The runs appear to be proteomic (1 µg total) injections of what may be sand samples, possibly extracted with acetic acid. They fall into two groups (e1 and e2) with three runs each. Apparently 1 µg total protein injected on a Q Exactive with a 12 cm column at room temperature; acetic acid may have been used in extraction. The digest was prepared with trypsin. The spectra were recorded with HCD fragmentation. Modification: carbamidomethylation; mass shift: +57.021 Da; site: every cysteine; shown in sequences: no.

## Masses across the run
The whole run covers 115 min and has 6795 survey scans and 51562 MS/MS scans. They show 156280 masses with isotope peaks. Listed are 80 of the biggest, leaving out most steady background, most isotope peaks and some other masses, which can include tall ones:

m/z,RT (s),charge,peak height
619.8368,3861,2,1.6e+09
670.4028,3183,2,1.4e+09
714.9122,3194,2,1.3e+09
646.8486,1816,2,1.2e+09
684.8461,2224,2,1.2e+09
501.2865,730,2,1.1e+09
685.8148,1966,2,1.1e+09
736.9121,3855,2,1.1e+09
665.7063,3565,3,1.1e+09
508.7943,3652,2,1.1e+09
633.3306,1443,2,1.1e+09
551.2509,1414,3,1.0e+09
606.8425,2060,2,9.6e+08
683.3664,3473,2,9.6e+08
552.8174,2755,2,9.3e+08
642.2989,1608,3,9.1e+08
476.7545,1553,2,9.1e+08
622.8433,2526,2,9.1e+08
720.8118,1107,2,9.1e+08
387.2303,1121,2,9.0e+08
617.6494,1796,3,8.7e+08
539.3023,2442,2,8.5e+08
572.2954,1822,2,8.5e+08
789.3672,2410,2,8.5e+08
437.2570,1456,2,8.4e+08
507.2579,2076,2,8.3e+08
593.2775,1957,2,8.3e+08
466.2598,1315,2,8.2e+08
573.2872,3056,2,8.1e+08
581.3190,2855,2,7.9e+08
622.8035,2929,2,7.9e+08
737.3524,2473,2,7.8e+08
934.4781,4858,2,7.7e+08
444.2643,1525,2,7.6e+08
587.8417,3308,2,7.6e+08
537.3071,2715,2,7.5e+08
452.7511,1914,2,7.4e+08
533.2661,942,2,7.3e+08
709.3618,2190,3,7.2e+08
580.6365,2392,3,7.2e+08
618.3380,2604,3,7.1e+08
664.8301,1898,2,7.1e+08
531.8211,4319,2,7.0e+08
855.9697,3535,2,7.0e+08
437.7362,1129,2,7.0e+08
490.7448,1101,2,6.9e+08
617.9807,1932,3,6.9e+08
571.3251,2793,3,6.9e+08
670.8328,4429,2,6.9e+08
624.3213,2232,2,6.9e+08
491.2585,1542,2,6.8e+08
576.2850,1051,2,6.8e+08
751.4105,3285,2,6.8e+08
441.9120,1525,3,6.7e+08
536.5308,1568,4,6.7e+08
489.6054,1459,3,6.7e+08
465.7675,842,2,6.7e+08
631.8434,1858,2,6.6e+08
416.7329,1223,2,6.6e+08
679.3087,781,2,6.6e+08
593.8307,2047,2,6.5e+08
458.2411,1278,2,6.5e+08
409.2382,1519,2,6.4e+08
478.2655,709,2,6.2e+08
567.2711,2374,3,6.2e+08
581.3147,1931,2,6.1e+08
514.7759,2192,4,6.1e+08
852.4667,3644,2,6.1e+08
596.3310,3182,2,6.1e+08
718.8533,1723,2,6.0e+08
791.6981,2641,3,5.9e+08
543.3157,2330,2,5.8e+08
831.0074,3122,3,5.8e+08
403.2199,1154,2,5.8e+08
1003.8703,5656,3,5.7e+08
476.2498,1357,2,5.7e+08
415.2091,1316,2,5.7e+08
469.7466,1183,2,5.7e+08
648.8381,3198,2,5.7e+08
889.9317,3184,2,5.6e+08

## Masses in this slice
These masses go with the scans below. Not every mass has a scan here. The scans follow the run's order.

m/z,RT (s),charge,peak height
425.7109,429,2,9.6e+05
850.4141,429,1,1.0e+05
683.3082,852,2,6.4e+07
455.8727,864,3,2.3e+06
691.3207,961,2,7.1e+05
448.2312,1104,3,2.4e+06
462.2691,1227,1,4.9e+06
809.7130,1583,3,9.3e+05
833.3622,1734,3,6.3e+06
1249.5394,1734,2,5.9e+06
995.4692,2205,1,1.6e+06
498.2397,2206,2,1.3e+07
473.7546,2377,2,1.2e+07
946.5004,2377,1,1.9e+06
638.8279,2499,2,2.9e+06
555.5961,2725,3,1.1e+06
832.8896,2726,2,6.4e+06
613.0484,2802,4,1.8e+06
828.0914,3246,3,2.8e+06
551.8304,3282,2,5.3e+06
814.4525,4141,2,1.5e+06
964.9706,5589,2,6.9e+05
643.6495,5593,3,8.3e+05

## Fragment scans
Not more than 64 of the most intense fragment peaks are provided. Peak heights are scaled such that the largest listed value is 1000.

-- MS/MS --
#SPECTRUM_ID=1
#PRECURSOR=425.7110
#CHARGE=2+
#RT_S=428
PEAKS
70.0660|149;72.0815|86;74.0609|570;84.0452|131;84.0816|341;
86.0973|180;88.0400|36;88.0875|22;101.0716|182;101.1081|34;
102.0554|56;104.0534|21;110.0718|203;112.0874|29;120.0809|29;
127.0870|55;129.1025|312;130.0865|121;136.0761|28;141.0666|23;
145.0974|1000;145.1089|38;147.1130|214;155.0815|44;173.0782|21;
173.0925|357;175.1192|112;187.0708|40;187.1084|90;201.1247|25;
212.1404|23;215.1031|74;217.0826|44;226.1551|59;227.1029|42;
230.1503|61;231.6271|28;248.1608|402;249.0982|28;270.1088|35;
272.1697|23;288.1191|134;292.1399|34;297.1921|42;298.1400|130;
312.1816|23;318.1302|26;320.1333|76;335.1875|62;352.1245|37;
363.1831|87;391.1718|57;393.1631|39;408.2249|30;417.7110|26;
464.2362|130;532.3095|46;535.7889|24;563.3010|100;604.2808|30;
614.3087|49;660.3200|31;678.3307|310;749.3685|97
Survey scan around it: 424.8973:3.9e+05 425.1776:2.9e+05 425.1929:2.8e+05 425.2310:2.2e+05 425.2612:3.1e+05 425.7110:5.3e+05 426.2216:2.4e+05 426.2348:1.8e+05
Annotation: 147.1130 = y1 +K; 248.1608 = y2 +T; 464.2362 = y4 +TD; 563.3010 = y5 +V; 678.3307 = y6 +D; 749.3685 = y7 +A; 173.0925 = b2 +TA; 288.1191 = b3 +D; 129.1025 = y1-H2O; 130.0865 = y1-NH3; 230.1503 = y2-H2O; 660.3200 = y6-H2O; 155.0815 = b2-H2O; 270.1088 = b3-H2O; 74.0609 = a1; 145.0974 = a2; 187.0708 = internal-AD; 187.1084 = internal-DV-CO; 201.1247 = internal-VT; 215.1031 = internal-DV; 217.0826 = internal-TD; 318.1302 = internal-TDT; 72.0815 = immonium V; 84.0816 = immonium K-NH3; 88.0400 = immonium D; 101.1081 = immonium K
Hits:
* TADVTDTK (prob. 0.99)

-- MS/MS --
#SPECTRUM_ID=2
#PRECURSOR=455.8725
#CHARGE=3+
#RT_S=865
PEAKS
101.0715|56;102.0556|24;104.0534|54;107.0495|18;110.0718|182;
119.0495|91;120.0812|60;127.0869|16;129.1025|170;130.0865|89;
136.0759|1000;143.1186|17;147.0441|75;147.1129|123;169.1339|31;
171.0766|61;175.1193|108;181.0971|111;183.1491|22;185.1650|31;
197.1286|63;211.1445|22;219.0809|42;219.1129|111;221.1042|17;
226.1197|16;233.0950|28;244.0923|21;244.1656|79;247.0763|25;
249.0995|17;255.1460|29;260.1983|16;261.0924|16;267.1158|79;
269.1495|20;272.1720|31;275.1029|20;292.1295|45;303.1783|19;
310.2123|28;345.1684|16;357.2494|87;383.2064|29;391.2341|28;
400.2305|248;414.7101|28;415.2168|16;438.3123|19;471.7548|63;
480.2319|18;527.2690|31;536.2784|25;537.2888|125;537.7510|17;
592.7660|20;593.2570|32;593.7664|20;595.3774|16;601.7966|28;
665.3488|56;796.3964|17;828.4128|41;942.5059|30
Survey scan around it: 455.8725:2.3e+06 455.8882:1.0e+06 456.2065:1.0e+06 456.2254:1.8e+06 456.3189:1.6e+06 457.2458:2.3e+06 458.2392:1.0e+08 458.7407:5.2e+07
Annotation: 175.1193 = y1 +R; 303.1783 = y2 +Q; 400.2305 = y3 +P; 537.2888 = y4 +H; 269.1495 = y4++; 665.3488 = y5 +Q; 828.4128 = y6 +Y; 414.7101 = y6++; 480.2319 = y7++ +M; 292.1295 = b2 +YQ; 383.2064 = y3-NH3; 592.7660 = y9-H2O++; 593.2570 = y9-NH3++; 275.1029 = b2-NH3; 219.0809 = internal-DM-CO; 226.1197 = internal-PQ; 244.0923 = internal-QD; 247.0763 = internal-DM; 101.0715 = immonium Q; 104.0534 = immonium M; 110.0718 = immonium H; 136.0759 = immonium Y
Hits:
* YQDMYQHPQR (prob. 0.99)

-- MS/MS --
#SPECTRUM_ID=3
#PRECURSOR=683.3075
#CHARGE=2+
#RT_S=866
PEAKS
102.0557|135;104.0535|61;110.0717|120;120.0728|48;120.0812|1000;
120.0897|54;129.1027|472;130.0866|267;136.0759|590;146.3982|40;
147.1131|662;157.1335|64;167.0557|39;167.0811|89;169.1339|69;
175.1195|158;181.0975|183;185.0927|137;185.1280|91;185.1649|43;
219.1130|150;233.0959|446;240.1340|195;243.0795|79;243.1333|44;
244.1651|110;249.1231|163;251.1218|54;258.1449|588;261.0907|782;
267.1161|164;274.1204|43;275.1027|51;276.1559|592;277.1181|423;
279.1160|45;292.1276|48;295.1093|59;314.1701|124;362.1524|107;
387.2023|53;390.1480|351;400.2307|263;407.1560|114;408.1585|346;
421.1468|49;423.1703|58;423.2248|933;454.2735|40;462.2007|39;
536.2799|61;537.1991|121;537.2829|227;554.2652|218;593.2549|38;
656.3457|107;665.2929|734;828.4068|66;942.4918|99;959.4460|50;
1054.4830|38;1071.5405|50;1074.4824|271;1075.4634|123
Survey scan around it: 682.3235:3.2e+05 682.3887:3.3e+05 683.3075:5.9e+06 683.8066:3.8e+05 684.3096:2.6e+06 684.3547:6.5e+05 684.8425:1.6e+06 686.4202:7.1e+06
Same neutral mass as scan 2, in a different charge state and at about the same time. Recurring here: that scan's b2, y1, y3, y4 and y6.
Annotation: 175.1195 = y1 +R; 400.2307 = y3 +PQ; 537.2829 = y4 +H; 828.4068 = y6 +YQ; 959.4460 = y7 +M; 1074.4824 = y8 +D; 292.1276 = b2 +YQ; 407.1560 = b3 +D; 593.2549 = y9-NH3++; 274.1204 = b2-H2O; 275.1027 = b2-NH3; 104.0535 = immonium M; 110.0717 = immonium H; 136.0759 = immonium Y
Hits:
* YQDMYQHPQR (prob. 0.99)

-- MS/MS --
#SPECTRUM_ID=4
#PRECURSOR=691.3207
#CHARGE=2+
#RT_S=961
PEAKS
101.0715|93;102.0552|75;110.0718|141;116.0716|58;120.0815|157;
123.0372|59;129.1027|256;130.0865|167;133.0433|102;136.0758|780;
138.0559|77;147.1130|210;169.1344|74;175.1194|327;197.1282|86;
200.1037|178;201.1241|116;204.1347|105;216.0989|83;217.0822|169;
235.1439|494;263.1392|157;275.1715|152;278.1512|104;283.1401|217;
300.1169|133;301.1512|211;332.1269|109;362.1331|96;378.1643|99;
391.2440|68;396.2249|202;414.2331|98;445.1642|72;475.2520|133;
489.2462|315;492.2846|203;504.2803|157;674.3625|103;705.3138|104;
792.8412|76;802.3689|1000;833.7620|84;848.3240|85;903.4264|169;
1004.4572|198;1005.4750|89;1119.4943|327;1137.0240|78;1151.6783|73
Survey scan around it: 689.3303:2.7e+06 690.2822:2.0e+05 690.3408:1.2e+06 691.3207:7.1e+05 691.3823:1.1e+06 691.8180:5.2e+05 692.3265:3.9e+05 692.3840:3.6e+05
Annotation: 175.1194 = y1 +R; 489.2462 = y4 +AQD; 705.3138 = y6 +TD; 802.3689 = y7 +P; 903.4264 = y8 +T; 1004.4572 = y9 +T; 1119.4943 = y10 +D; 263.1392 = b2 +VY; 378.1643 = b3 +D; 235.1439 = a2; 200.1037 = internal-AQ; 217.0822 = internal-DT; 101.0715 = immonium Q; 136.0758 = immonium Y
Hits:
* VYDTTPTDAQDR (prob. 0.99)

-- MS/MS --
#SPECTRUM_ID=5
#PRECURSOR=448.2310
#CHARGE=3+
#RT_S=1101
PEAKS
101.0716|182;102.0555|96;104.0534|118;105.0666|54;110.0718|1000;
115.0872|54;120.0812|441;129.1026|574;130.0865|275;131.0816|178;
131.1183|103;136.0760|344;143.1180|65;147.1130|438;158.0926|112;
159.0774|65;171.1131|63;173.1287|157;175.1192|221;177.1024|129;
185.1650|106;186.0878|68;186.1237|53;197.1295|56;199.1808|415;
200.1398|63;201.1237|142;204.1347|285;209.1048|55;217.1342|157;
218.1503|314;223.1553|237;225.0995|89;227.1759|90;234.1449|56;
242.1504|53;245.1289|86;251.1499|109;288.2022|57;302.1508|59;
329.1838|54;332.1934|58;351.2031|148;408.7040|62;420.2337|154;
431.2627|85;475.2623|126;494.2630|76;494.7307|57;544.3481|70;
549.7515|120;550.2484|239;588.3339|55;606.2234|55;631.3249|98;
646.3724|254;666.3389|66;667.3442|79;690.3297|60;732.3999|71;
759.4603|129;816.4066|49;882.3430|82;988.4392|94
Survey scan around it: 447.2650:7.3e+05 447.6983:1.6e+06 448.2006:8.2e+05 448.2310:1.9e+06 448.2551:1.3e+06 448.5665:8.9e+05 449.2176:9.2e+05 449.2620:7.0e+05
Annotation: 147.1130 = y1 +K; 218.1503 = y2 +A; 494.2630 = y4 +FE; 631.3249 = y5 +H; 816.4066 = y7 +GQ; 408.7040 = y7++; 988.4392 = y9 +GD; 494.7307 = y9++; 227.1759 = b2 +IL; 129.1026 = y1-H2O; 130.0865 = y1-NH3; 200.1398 = y2-H2O; 201.1237 = y2-NH3; 329.1838 = y3-H2O; 549.7515 = y10-H2O++; 550.2484 = y10-NH3++; 199.1808 = a2; 158.0926 = internal-QG-CO; 186.0878 = internal-QG; 242.1504 = internal-LQ; 101.0716 = immonium Q; 102.0555 = immonium E; 110.0718 = immonium H; 120.0812 = immonium F
Hits:
* ILQGDGQHFEAK (prob. 0.99)

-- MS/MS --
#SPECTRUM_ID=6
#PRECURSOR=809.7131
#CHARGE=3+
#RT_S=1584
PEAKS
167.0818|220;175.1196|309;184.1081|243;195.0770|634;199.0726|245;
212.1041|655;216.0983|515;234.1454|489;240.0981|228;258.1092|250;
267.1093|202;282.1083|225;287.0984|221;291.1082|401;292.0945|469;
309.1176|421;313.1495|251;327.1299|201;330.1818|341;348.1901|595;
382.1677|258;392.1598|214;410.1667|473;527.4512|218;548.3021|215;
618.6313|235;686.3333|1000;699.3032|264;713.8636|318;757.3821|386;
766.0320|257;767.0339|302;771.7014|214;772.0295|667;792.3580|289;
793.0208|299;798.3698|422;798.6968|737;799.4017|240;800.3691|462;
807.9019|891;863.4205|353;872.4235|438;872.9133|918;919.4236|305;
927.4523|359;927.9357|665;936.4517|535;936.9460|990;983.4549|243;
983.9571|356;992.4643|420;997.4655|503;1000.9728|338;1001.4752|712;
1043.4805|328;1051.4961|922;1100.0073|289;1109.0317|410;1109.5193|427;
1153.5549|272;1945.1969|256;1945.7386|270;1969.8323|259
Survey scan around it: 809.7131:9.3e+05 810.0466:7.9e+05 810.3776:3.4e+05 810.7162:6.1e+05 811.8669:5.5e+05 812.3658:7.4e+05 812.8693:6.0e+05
Annotation: 234.1454 = y2 +SK; 348.1901 = y3 +N; 713.8636 = y13++; 757.3821 = y14++ +S; 807.9019 = y15++ +T; 872.4235 = y16++ +E; 936.4517 = y17++ +Q; 1000.9728 = y18++ +E; 1051.4961 = y19++ +T; 771.7014 = y21+++ +PN; 212.1041 = b2 +NP; 330.1818 = y3-H2O; 863.4205 = y16-H2O++; 927.4523 = y17-H2O++; 927.9357 = y17-NH3++; 992.4643 = y18-NH3++; 1100.0073 = y20-NH3++; 195.0770 = b2-NH3; 309.1176 = b3-NH3; 410.1667 = b4-NH3; 184.1081 = a2; 216.0983 = internal-NT; 240.0981 = internal-EQ-H2O; 258.1092 = internal-EQ; 313.1495 = internal-PNT; 936.9460 = y17++ iso1; 1001.4752 = y18++ iso1
Hits:
* NPNTEQETSSSVRPYGANFNSK (prob. 0.99)

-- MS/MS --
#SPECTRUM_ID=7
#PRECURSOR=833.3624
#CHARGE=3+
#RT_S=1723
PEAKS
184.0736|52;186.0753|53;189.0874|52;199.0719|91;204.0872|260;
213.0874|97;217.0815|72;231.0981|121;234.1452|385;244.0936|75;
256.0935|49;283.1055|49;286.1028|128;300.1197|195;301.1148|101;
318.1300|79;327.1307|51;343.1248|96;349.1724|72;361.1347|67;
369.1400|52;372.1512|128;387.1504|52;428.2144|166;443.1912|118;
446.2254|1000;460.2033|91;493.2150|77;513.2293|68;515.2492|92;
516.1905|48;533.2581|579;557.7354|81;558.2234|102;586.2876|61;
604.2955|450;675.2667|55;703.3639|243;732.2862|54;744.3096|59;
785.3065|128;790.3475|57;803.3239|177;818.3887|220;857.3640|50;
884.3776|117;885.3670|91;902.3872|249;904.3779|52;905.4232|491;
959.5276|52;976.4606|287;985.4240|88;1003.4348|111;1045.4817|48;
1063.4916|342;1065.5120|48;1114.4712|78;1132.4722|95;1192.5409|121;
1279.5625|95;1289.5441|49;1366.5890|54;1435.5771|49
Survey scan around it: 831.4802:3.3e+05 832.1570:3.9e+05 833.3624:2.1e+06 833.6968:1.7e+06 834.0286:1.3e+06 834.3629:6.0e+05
Annotation: 234.1452 = y2 +SK; 349.1724 = y3 +D; 446.2254 = y4 +P; 533.2581 = y5 +S; 604.2955 = y6 +A; 703.3639 = y7 +V; 818.3887 = y8 +D; 905.4232 = y9 +S; 976.4606 = y10 +A; 1063.4916 = y11 +S; 1192.5409 = y12 +E; 1279.5625 = y13 +S; 1366.5890 = y14 +S; 301.1148 = b4; 372.1512 = b5 +A; 443.1912 = b6 +A; 732.2862 = b9 +DSS; 803.3239 = b10 +A; 902.3872 = b11 +V; 1003.4348 = b12 +T; 1132.4722 = b13 +E; 1435.5771 = b16 +SSE; 428.2144 = y4-H2O; 515.2492 = y5-H2O; 586.2876 = y6-H2O; 1045.4817 = y11-H2O; 283.1055 = b4-H2O; 785.3065 = b10-H2O; 884.3776 = b11-H2O; 985.4240 = b12-H2O; 1114.4712 = b13-H2O; 189.0874 = internal-ES-CO; 199.0719 = internal-ES-H2O; 213.0874 = internal-PD; 217.0815 = internal-ES; 231.0981 = internal-TE; 244.0936 = internal-AGD; 300.1197 = internal-SPD; 318.1300 = internal-TES; 361.1347 = internal-ADSS; 387.1504 = internal-SPDS
Hits:
* GAGDAADSSAVTESSESASDVASPDSK (prob. 0.99)

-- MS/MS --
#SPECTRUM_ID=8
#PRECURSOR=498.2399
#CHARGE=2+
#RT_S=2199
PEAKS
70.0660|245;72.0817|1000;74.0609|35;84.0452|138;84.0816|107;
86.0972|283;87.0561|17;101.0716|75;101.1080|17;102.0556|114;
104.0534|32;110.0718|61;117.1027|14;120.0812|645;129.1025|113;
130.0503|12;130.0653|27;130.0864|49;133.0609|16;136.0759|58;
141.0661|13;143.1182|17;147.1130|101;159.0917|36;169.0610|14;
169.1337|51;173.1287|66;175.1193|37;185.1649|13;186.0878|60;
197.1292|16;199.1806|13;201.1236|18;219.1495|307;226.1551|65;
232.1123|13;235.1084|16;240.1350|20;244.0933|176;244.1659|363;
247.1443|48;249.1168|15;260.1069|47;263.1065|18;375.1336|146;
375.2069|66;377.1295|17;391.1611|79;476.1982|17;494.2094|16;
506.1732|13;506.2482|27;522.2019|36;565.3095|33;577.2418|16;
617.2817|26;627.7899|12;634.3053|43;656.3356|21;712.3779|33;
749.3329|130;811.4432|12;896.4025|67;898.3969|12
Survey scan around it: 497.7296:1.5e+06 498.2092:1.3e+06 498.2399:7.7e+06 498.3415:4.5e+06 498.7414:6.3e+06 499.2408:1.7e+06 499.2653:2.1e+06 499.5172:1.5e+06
Annotation: 147.1130 = y1 +K; 244.1659 = y2 +P; 375.2069 = y3 +M; 506.2482 = y4 +M; 634.3053 = y5 +Q; 749.3329 = y6 +D; 896.4025 = y7 +F; 247.1443 = b2 +VF; 129.1025 = y1-H2O; 130.0864 = y1-NH3; 226.1551 = y2-H2O; 617.2817 = y5-NH3; 219.1495 = a2; 232.1123 = internal-QM-CO; 244.0933 = internal-DQ; 260.1069 = internal-QM; 375.1336 = internal-DQM; 391.1611 = internal-FDQ; 506.1732 = internal-DQMM; 522.2019 = internal-FDQM; 70.0660 = immonium P; 72.0817 = immonium V; 84.0452 = immonium Q-NH3; 84.0816 = immonium K-NH3; 101.0716 = immonium Q; 101.1080 = immonium K; 104.0534 = immonium M; 120.0812 = immonium F
Hits:
* VFDQMMPK (prob. 0.99)

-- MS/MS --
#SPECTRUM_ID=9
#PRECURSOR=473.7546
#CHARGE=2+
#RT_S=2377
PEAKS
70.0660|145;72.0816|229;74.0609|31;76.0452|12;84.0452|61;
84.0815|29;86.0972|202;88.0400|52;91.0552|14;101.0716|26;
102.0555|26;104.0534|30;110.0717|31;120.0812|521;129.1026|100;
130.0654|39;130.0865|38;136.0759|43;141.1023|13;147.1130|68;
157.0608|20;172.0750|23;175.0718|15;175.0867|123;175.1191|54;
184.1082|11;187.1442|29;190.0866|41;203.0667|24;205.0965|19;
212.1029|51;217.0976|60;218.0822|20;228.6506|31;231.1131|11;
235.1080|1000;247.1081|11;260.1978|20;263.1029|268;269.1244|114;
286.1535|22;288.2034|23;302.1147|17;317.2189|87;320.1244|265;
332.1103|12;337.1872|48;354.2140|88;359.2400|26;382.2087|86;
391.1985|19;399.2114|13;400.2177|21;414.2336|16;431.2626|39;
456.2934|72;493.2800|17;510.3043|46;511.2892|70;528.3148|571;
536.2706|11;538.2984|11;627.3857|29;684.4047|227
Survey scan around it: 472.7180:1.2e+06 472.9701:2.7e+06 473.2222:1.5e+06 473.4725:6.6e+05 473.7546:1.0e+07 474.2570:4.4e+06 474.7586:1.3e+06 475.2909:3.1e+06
Annotation: 147.1130 = y1 +K; 260.1978 = y2 +L; 317.2189 = y3 +G; 431.2626 = y4 +N; 528.3148 = y5 +P; 627.3857 = y6 +V; 684.4047 = y7 +G; 263.1029 = b2 +DF; 320.1244 = b3 +G; 129.1026 = y1-H2O; 130.0865 = y1-NH3; 414.2336 = y4-NH3; 511.2892 = y5-NH3; 302.1147 = b3-H2O; 88.0400 = a1; 235.1080 = a2; 184.1082 = internal-PN-CO; 205.0965 = internal-FG; 212.1029 = internal-PN; 269.1244 = internal-PNG; 382.2087 = internal-PNGL; 70.0660 = immonium P; 72.0816 = immonium V; 84.0815 = immonium K-NH3; 86.0972 = immonium L/I; 120.0812 = immonium F
Hits:
* DFGVPNGLK (prob. 0.99)

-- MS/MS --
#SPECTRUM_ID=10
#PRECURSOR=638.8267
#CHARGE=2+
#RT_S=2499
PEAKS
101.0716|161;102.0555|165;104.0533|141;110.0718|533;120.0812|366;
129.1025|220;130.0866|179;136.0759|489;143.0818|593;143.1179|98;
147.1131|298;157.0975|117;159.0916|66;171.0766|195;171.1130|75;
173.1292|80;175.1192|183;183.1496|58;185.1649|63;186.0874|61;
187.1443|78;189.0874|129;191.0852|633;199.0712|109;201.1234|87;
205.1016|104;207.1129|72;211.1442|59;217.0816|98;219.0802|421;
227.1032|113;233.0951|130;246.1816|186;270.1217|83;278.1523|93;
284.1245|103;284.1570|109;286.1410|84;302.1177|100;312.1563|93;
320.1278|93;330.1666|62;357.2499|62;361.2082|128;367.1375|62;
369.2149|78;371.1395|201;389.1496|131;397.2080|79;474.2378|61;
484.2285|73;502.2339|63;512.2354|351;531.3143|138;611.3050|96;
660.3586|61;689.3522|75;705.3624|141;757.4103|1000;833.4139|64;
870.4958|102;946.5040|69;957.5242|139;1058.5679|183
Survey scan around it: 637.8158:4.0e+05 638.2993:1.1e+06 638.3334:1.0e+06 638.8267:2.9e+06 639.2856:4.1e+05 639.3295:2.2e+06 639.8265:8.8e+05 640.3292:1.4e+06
Annotation: 147.1131 = y1 +K; 246.1816 = y2 +V; 361.2082 = y3 +D; 531.3143 = y5 +GI; 660.3586 = y6 +E; 757.4103 = y7 +P; 870.4958 = y8 +L; 957.5242 = y9 +S; 1058.5679 = y10 +T; 219.0802 = b2 +SM; 320.1278 = b3 +T; 129.1025 = y1-H2O; 130.0866 = y1-NH3; 302.1177 = b3-H2O; 389.1496 = b4-H2O; 502.2339 = b5-H2O; 191.0852 = a2; 284.1245 = internal-PEG; 286.1410 = internal-GID; 397.2080 = internal-LPEG; 512.2354 = internal-PEGID; 611.3050 = internal-PEGIDV; 102.0555 = immonium E; 104.0533 = immonium M
Hits:
* SMTSLPEGIDVK (prob. 0.99)

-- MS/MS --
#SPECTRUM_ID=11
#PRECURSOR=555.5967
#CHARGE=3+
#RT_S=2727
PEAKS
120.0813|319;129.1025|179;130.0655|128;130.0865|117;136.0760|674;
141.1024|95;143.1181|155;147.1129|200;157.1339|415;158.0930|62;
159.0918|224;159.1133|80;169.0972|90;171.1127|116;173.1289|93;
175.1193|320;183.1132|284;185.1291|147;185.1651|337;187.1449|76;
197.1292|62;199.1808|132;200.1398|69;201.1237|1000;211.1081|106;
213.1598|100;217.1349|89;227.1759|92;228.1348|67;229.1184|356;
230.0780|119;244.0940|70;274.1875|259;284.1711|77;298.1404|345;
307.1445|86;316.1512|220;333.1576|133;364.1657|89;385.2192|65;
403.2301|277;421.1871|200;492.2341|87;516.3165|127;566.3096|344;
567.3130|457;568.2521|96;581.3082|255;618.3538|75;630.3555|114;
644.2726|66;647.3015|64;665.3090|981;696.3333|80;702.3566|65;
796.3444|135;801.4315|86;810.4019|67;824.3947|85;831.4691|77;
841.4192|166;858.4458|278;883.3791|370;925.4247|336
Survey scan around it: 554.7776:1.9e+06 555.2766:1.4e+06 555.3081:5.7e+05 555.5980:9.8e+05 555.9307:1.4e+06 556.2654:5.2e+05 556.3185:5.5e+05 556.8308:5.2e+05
Annotation: 175.1193 = y1 +R; 274.1875 = y2 +V; 403.2301 = y3 +E; 516.3165 = y4 +L; 630.3555 = y5 +N; 801.4315 = y7 +GN; 858.4458 = y8 +G; 229.1184 = b2 +EV; 644.2726 = b5 +DNW; 158.0930 = y1-NH3; 385.2192 = y3-H2O; 841.4192 = y8-NH3; 211.1081 = b2-H2O; 201.1237 = a2; 316.1512 = a3; 136.0760 = immonium Y; 159.0918 = immonium W
Hits:
* EVDNWYGGNNLEVR (prob. 0.99)

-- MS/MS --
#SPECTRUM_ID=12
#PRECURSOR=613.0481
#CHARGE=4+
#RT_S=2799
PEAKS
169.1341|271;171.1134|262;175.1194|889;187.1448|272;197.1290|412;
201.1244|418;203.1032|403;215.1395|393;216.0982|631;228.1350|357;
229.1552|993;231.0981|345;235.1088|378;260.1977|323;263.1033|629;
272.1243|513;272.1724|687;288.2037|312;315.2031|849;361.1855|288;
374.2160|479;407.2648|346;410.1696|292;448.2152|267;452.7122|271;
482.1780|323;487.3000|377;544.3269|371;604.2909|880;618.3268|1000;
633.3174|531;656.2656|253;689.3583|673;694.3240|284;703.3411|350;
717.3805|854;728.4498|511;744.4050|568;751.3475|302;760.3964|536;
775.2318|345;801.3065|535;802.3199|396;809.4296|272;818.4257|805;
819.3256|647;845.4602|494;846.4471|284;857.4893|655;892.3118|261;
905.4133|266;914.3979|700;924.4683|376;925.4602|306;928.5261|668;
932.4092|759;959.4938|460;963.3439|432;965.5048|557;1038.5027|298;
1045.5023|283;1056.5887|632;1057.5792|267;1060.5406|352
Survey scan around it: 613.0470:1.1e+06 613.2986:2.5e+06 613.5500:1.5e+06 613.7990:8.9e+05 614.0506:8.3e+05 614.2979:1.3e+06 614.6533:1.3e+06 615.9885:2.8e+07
Annotation: 260.1977 = y2 +LK; 407.2648 = y3 +F; 544.3269 = y4 +H; 744.4050 = y6 +AE; 845.4602 = y7 +T; 959.4938 = y8 +N; 1060.5406 = y9 +T; 819.3256 = b8; 410.1696 = b8++; 932.4092 = b9 +I; 1045.5023 = b10 +I; 694.3240 = y12-NH3++; 801.3065 = b8-H2O; 914.3979 = b9-H2O
Hits:
* YGSGHTESIITENTNTAEHFLK (prob. 0.90)

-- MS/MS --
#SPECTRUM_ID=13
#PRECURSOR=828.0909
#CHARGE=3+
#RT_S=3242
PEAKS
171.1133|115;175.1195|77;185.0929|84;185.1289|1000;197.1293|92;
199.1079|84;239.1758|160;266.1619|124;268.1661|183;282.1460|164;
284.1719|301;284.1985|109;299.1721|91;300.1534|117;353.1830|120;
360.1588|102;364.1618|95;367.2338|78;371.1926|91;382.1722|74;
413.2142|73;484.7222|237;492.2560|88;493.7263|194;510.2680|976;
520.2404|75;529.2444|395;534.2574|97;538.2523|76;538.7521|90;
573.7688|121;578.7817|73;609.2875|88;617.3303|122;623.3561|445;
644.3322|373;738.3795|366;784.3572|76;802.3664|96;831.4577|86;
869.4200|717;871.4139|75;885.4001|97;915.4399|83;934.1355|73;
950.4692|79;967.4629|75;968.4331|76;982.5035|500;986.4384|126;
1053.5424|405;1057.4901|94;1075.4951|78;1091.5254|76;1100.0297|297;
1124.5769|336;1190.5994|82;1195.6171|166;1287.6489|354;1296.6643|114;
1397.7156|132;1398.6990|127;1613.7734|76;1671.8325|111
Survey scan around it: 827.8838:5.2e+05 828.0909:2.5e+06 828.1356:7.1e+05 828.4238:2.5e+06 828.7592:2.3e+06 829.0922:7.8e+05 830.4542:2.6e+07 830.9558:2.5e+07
Annotation: 284.1719 = y2 +HK; 413.2142 = y3 +E; 510.2680 = y4 +P; 623.3561 = y5 +L; 738.3795 = y6 +D; 869.4200 = y7 +M; 982.5035 = y8 +I; 1053.5424 = y9 +A; 1124.5769 = y10 +A; 1195.6171 = y11 +A; 1296.6643 = y12 +T; 1397.7156 = y13 +T; 1613.7734 = y15 +SE; 950.4692 = y19++; 1100.0297 = y22++ +PTT; 185.1289 = b2 +IA; 284.1985 = b3 +V; 1287.6489 = b14; 266.1619 = y2-H2O; 492.2560 = y4-H2O; 1091.5254 = y22-NH3++; 171.1133 = internal-AV; 197.1293 = internal-VP; 199.1079 = internal-PT; 268.1661 = internal-AVP; 282.1460 = internal-PTT-H2O; 300.1534 = internal-PTT; 360.1588 = internal-IMD; 364.1618 = internal-PEH; 371.1926 = internal-PTTA
Hits:
* IAVPTTAGTGSETTAAAIMDLPEHK (prob. 0.99)

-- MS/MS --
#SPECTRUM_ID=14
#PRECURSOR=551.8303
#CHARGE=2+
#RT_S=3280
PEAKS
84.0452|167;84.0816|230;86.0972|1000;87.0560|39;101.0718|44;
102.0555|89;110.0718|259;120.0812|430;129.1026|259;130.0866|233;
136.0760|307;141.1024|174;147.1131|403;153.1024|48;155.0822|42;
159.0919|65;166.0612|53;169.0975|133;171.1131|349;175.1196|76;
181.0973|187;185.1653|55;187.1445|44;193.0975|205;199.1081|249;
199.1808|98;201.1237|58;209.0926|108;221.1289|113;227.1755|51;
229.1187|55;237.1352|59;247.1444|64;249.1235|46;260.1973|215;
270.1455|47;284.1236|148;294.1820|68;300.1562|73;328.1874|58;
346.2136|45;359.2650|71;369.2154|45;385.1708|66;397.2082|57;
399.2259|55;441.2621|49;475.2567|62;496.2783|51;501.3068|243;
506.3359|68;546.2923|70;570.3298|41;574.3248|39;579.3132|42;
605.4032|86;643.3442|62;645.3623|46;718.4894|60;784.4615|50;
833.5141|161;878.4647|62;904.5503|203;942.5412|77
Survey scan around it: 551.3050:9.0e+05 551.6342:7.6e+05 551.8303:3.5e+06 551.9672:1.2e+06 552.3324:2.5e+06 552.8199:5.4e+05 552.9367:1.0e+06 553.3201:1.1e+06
Annotation: 147.1131 = y1 +K; 260.1973 = y2 +I; 359.2650 = y3 +V; 506.3359 = y4 +F; 605.4032 = y5 +V; 718.4894 = y6 +I; 833.5141 = y7 +D; 904.5503 = y8 +A; 501.3068 = y9++ +P; 199.1081 = b2 +TP; 270.1455 = b3 +A; 385.1708 = b4 +D; 129.1026 = y1-H2O; 130.0866 = y1-NH3; 181.0973 = b2-H2O; 579.3132 = b6-H2O; 171.1131 = a2; 141.1024 = internal-PA-CO; 169.0975 = internal-PA; 201.1237 = internal-DI-CO; 229.1187 = internal-DI; 247.1444 = internal-VF; 284.1236 = internal-PAD; 300.1562 = internal-ADI; 328.1874 = internal-DIV; 346.2136 = internal-VFV; 397.2082 = internal-PADI; 399.2259 = internal-ADIV; 475.2567 = internal-DIVF; 496.2783 = internal-PADIV; 643.3442 = internal-PADIVF; 84.0816 = immonium K-NH3; 86.0972 = immonium L/I; 120.0812 = immonium F
Hits:
* TPADIVFVIK (prob. 0.99)

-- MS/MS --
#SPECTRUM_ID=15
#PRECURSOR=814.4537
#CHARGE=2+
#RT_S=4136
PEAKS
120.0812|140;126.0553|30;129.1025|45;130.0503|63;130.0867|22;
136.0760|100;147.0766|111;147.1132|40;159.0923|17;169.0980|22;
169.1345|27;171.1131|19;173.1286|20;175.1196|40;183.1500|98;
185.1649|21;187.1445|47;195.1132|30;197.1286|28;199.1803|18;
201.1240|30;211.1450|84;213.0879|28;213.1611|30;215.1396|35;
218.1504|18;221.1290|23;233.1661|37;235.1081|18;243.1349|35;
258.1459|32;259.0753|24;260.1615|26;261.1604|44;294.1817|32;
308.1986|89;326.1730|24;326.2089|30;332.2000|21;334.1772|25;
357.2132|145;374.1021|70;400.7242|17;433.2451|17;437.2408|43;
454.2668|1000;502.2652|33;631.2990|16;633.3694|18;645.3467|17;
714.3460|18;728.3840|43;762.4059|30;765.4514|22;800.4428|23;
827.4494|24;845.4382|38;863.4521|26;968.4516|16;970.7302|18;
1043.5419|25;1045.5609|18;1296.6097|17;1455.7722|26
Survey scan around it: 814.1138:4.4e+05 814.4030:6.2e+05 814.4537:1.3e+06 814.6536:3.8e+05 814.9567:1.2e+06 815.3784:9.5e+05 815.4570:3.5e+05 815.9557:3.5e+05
Annotation: 147.0766 = y1 +Q; 260.1615 = y2 +I; 357.2132 = y3 +P; 454.2668 = y4 +P; 765.4514 = y7 +PTI; 261.1604 = b2 +LF; 332.2000 = b3 +A; 433.2451 = b4 +T; 762.4059 = b7 +SLE; 863.4521 = b8 +T; 130.0503 = y1-NH3; 243.1349 = y2-NH3; 437.2408 = y4-NH3; 502.2652 = b5-H2O; 845.4382 = b8-H2O; 1043.5419 = b10-H2O; 233.1661 = a2; 173.1286 = internal-SL-CO; 183.1500 = internal-IP-CO; 187.1445 = internal-TI-CO; 195.1132 = internal-PP; 197.1286 = internal-TI-H2O; 201.1240 = internal-SL; 211.1450 = internal-IP; 215.1396 = internal-TI; 308.1986 = internal-IPP; 120.0812 = immonium F
Hits:
* LFATSLETPTIPPIQ (prob. 0.99)

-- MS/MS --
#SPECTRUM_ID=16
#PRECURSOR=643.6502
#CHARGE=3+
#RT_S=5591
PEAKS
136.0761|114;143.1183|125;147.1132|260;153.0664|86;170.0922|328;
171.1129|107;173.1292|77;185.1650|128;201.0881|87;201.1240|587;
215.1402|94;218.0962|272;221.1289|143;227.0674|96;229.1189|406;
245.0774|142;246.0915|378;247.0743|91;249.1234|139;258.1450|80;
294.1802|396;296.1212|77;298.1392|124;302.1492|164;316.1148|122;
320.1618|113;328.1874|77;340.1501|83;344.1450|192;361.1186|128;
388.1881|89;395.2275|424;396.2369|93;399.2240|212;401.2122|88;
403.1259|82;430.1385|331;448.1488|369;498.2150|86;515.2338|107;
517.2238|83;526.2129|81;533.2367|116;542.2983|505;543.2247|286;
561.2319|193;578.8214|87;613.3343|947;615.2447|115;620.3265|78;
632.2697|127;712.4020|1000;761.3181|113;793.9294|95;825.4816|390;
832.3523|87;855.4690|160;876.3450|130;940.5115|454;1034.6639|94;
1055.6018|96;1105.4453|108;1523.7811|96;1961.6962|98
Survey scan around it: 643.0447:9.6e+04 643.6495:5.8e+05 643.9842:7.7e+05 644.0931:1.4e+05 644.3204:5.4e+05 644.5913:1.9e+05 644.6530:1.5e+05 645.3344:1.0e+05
Annotation: 147.1132 = y1 +K; 294.1802 = y2 +F; 395.2275 = y3 +T; 542.2983 = y4 +F; 613.3343 = y5 +A; 712.4020 = y6 +V; 825.4816 = y7 +I; 940.5115 = y8 +D; 246.0915 = b2 +NM; 361.1186 = b3 +D; 448.1488 = b4 +S; 561.2319 = b5 +I; 632.2697 = b6 +A; 761.3181 = b7 +E; 876.3450 = b8 +D; 430.1385 = b4-H2O; 543.2247 = b5-H2O; 615.2447 = b6-NH3; 218.0962 = a2; 533.2367 = a5; 143.1183 = internal-VA-CO; 171.1129 = internal-VA; 173.1292 = internal-SI-CO; 201.0881 = internal-AE; 201.1240 = internal-SI; 221.1289 = internal-FT-CO; 227.0674 = internal-ED-H2O; 229.1189 = internal-DL; 245.0774 = internal-ED; 247.0743 = internal-MD; 249.1234 = internal-FT; 302.1492 = internal-AFT-H2O; 316.1148 = internal-AED; 320.1618 = internal-AFT; 328.1874 = internal-DIV; 344.1450 = internal-DLD; 399.2240 = internal-DIVA
Hits:
* NMDSIAEDLDIVAFTFK (prob. 0.99)

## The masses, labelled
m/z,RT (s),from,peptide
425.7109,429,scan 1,TADVTDTK
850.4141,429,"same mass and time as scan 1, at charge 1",TADVTDTK
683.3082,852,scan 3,YQDMYQHPQR
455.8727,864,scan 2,YQDMYQHPQR
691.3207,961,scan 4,VYDTTPTDAQDR
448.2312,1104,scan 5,ILQGDGQHFEAK
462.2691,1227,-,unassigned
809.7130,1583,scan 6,NPNTEQETSSSVRPYGANFNSK
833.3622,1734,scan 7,GAGDAADSSAVTESSESASDVASPDSK
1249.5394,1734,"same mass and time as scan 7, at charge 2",GAGDAADSSAVTESSESASDVASPDSK
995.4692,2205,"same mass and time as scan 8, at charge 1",VFDQMMPK
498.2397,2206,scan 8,VFDQMMPK
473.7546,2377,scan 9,DFGVPNGLK
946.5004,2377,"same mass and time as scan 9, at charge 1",DFGVPNGLK
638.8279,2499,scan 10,SMTSLPEGIDVK
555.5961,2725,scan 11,EVDNWYGGNNLEVR
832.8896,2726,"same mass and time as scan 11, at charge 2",EVDNWYGGNNLEVR
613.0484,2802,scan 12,YGSGHTESIITENTNTAEHFLK
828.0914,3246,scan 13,IAVPTTAGTGSETTAAAIMDLPEHK
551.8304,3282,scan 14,TPADIVFVIK
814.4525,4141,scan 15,LFATSLETPTIPPIQ
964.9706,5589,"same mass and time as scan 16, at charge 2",NMDSIAEDLDIVAFTFK
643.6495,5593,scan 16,NMDSIAEDLDIVAFTFK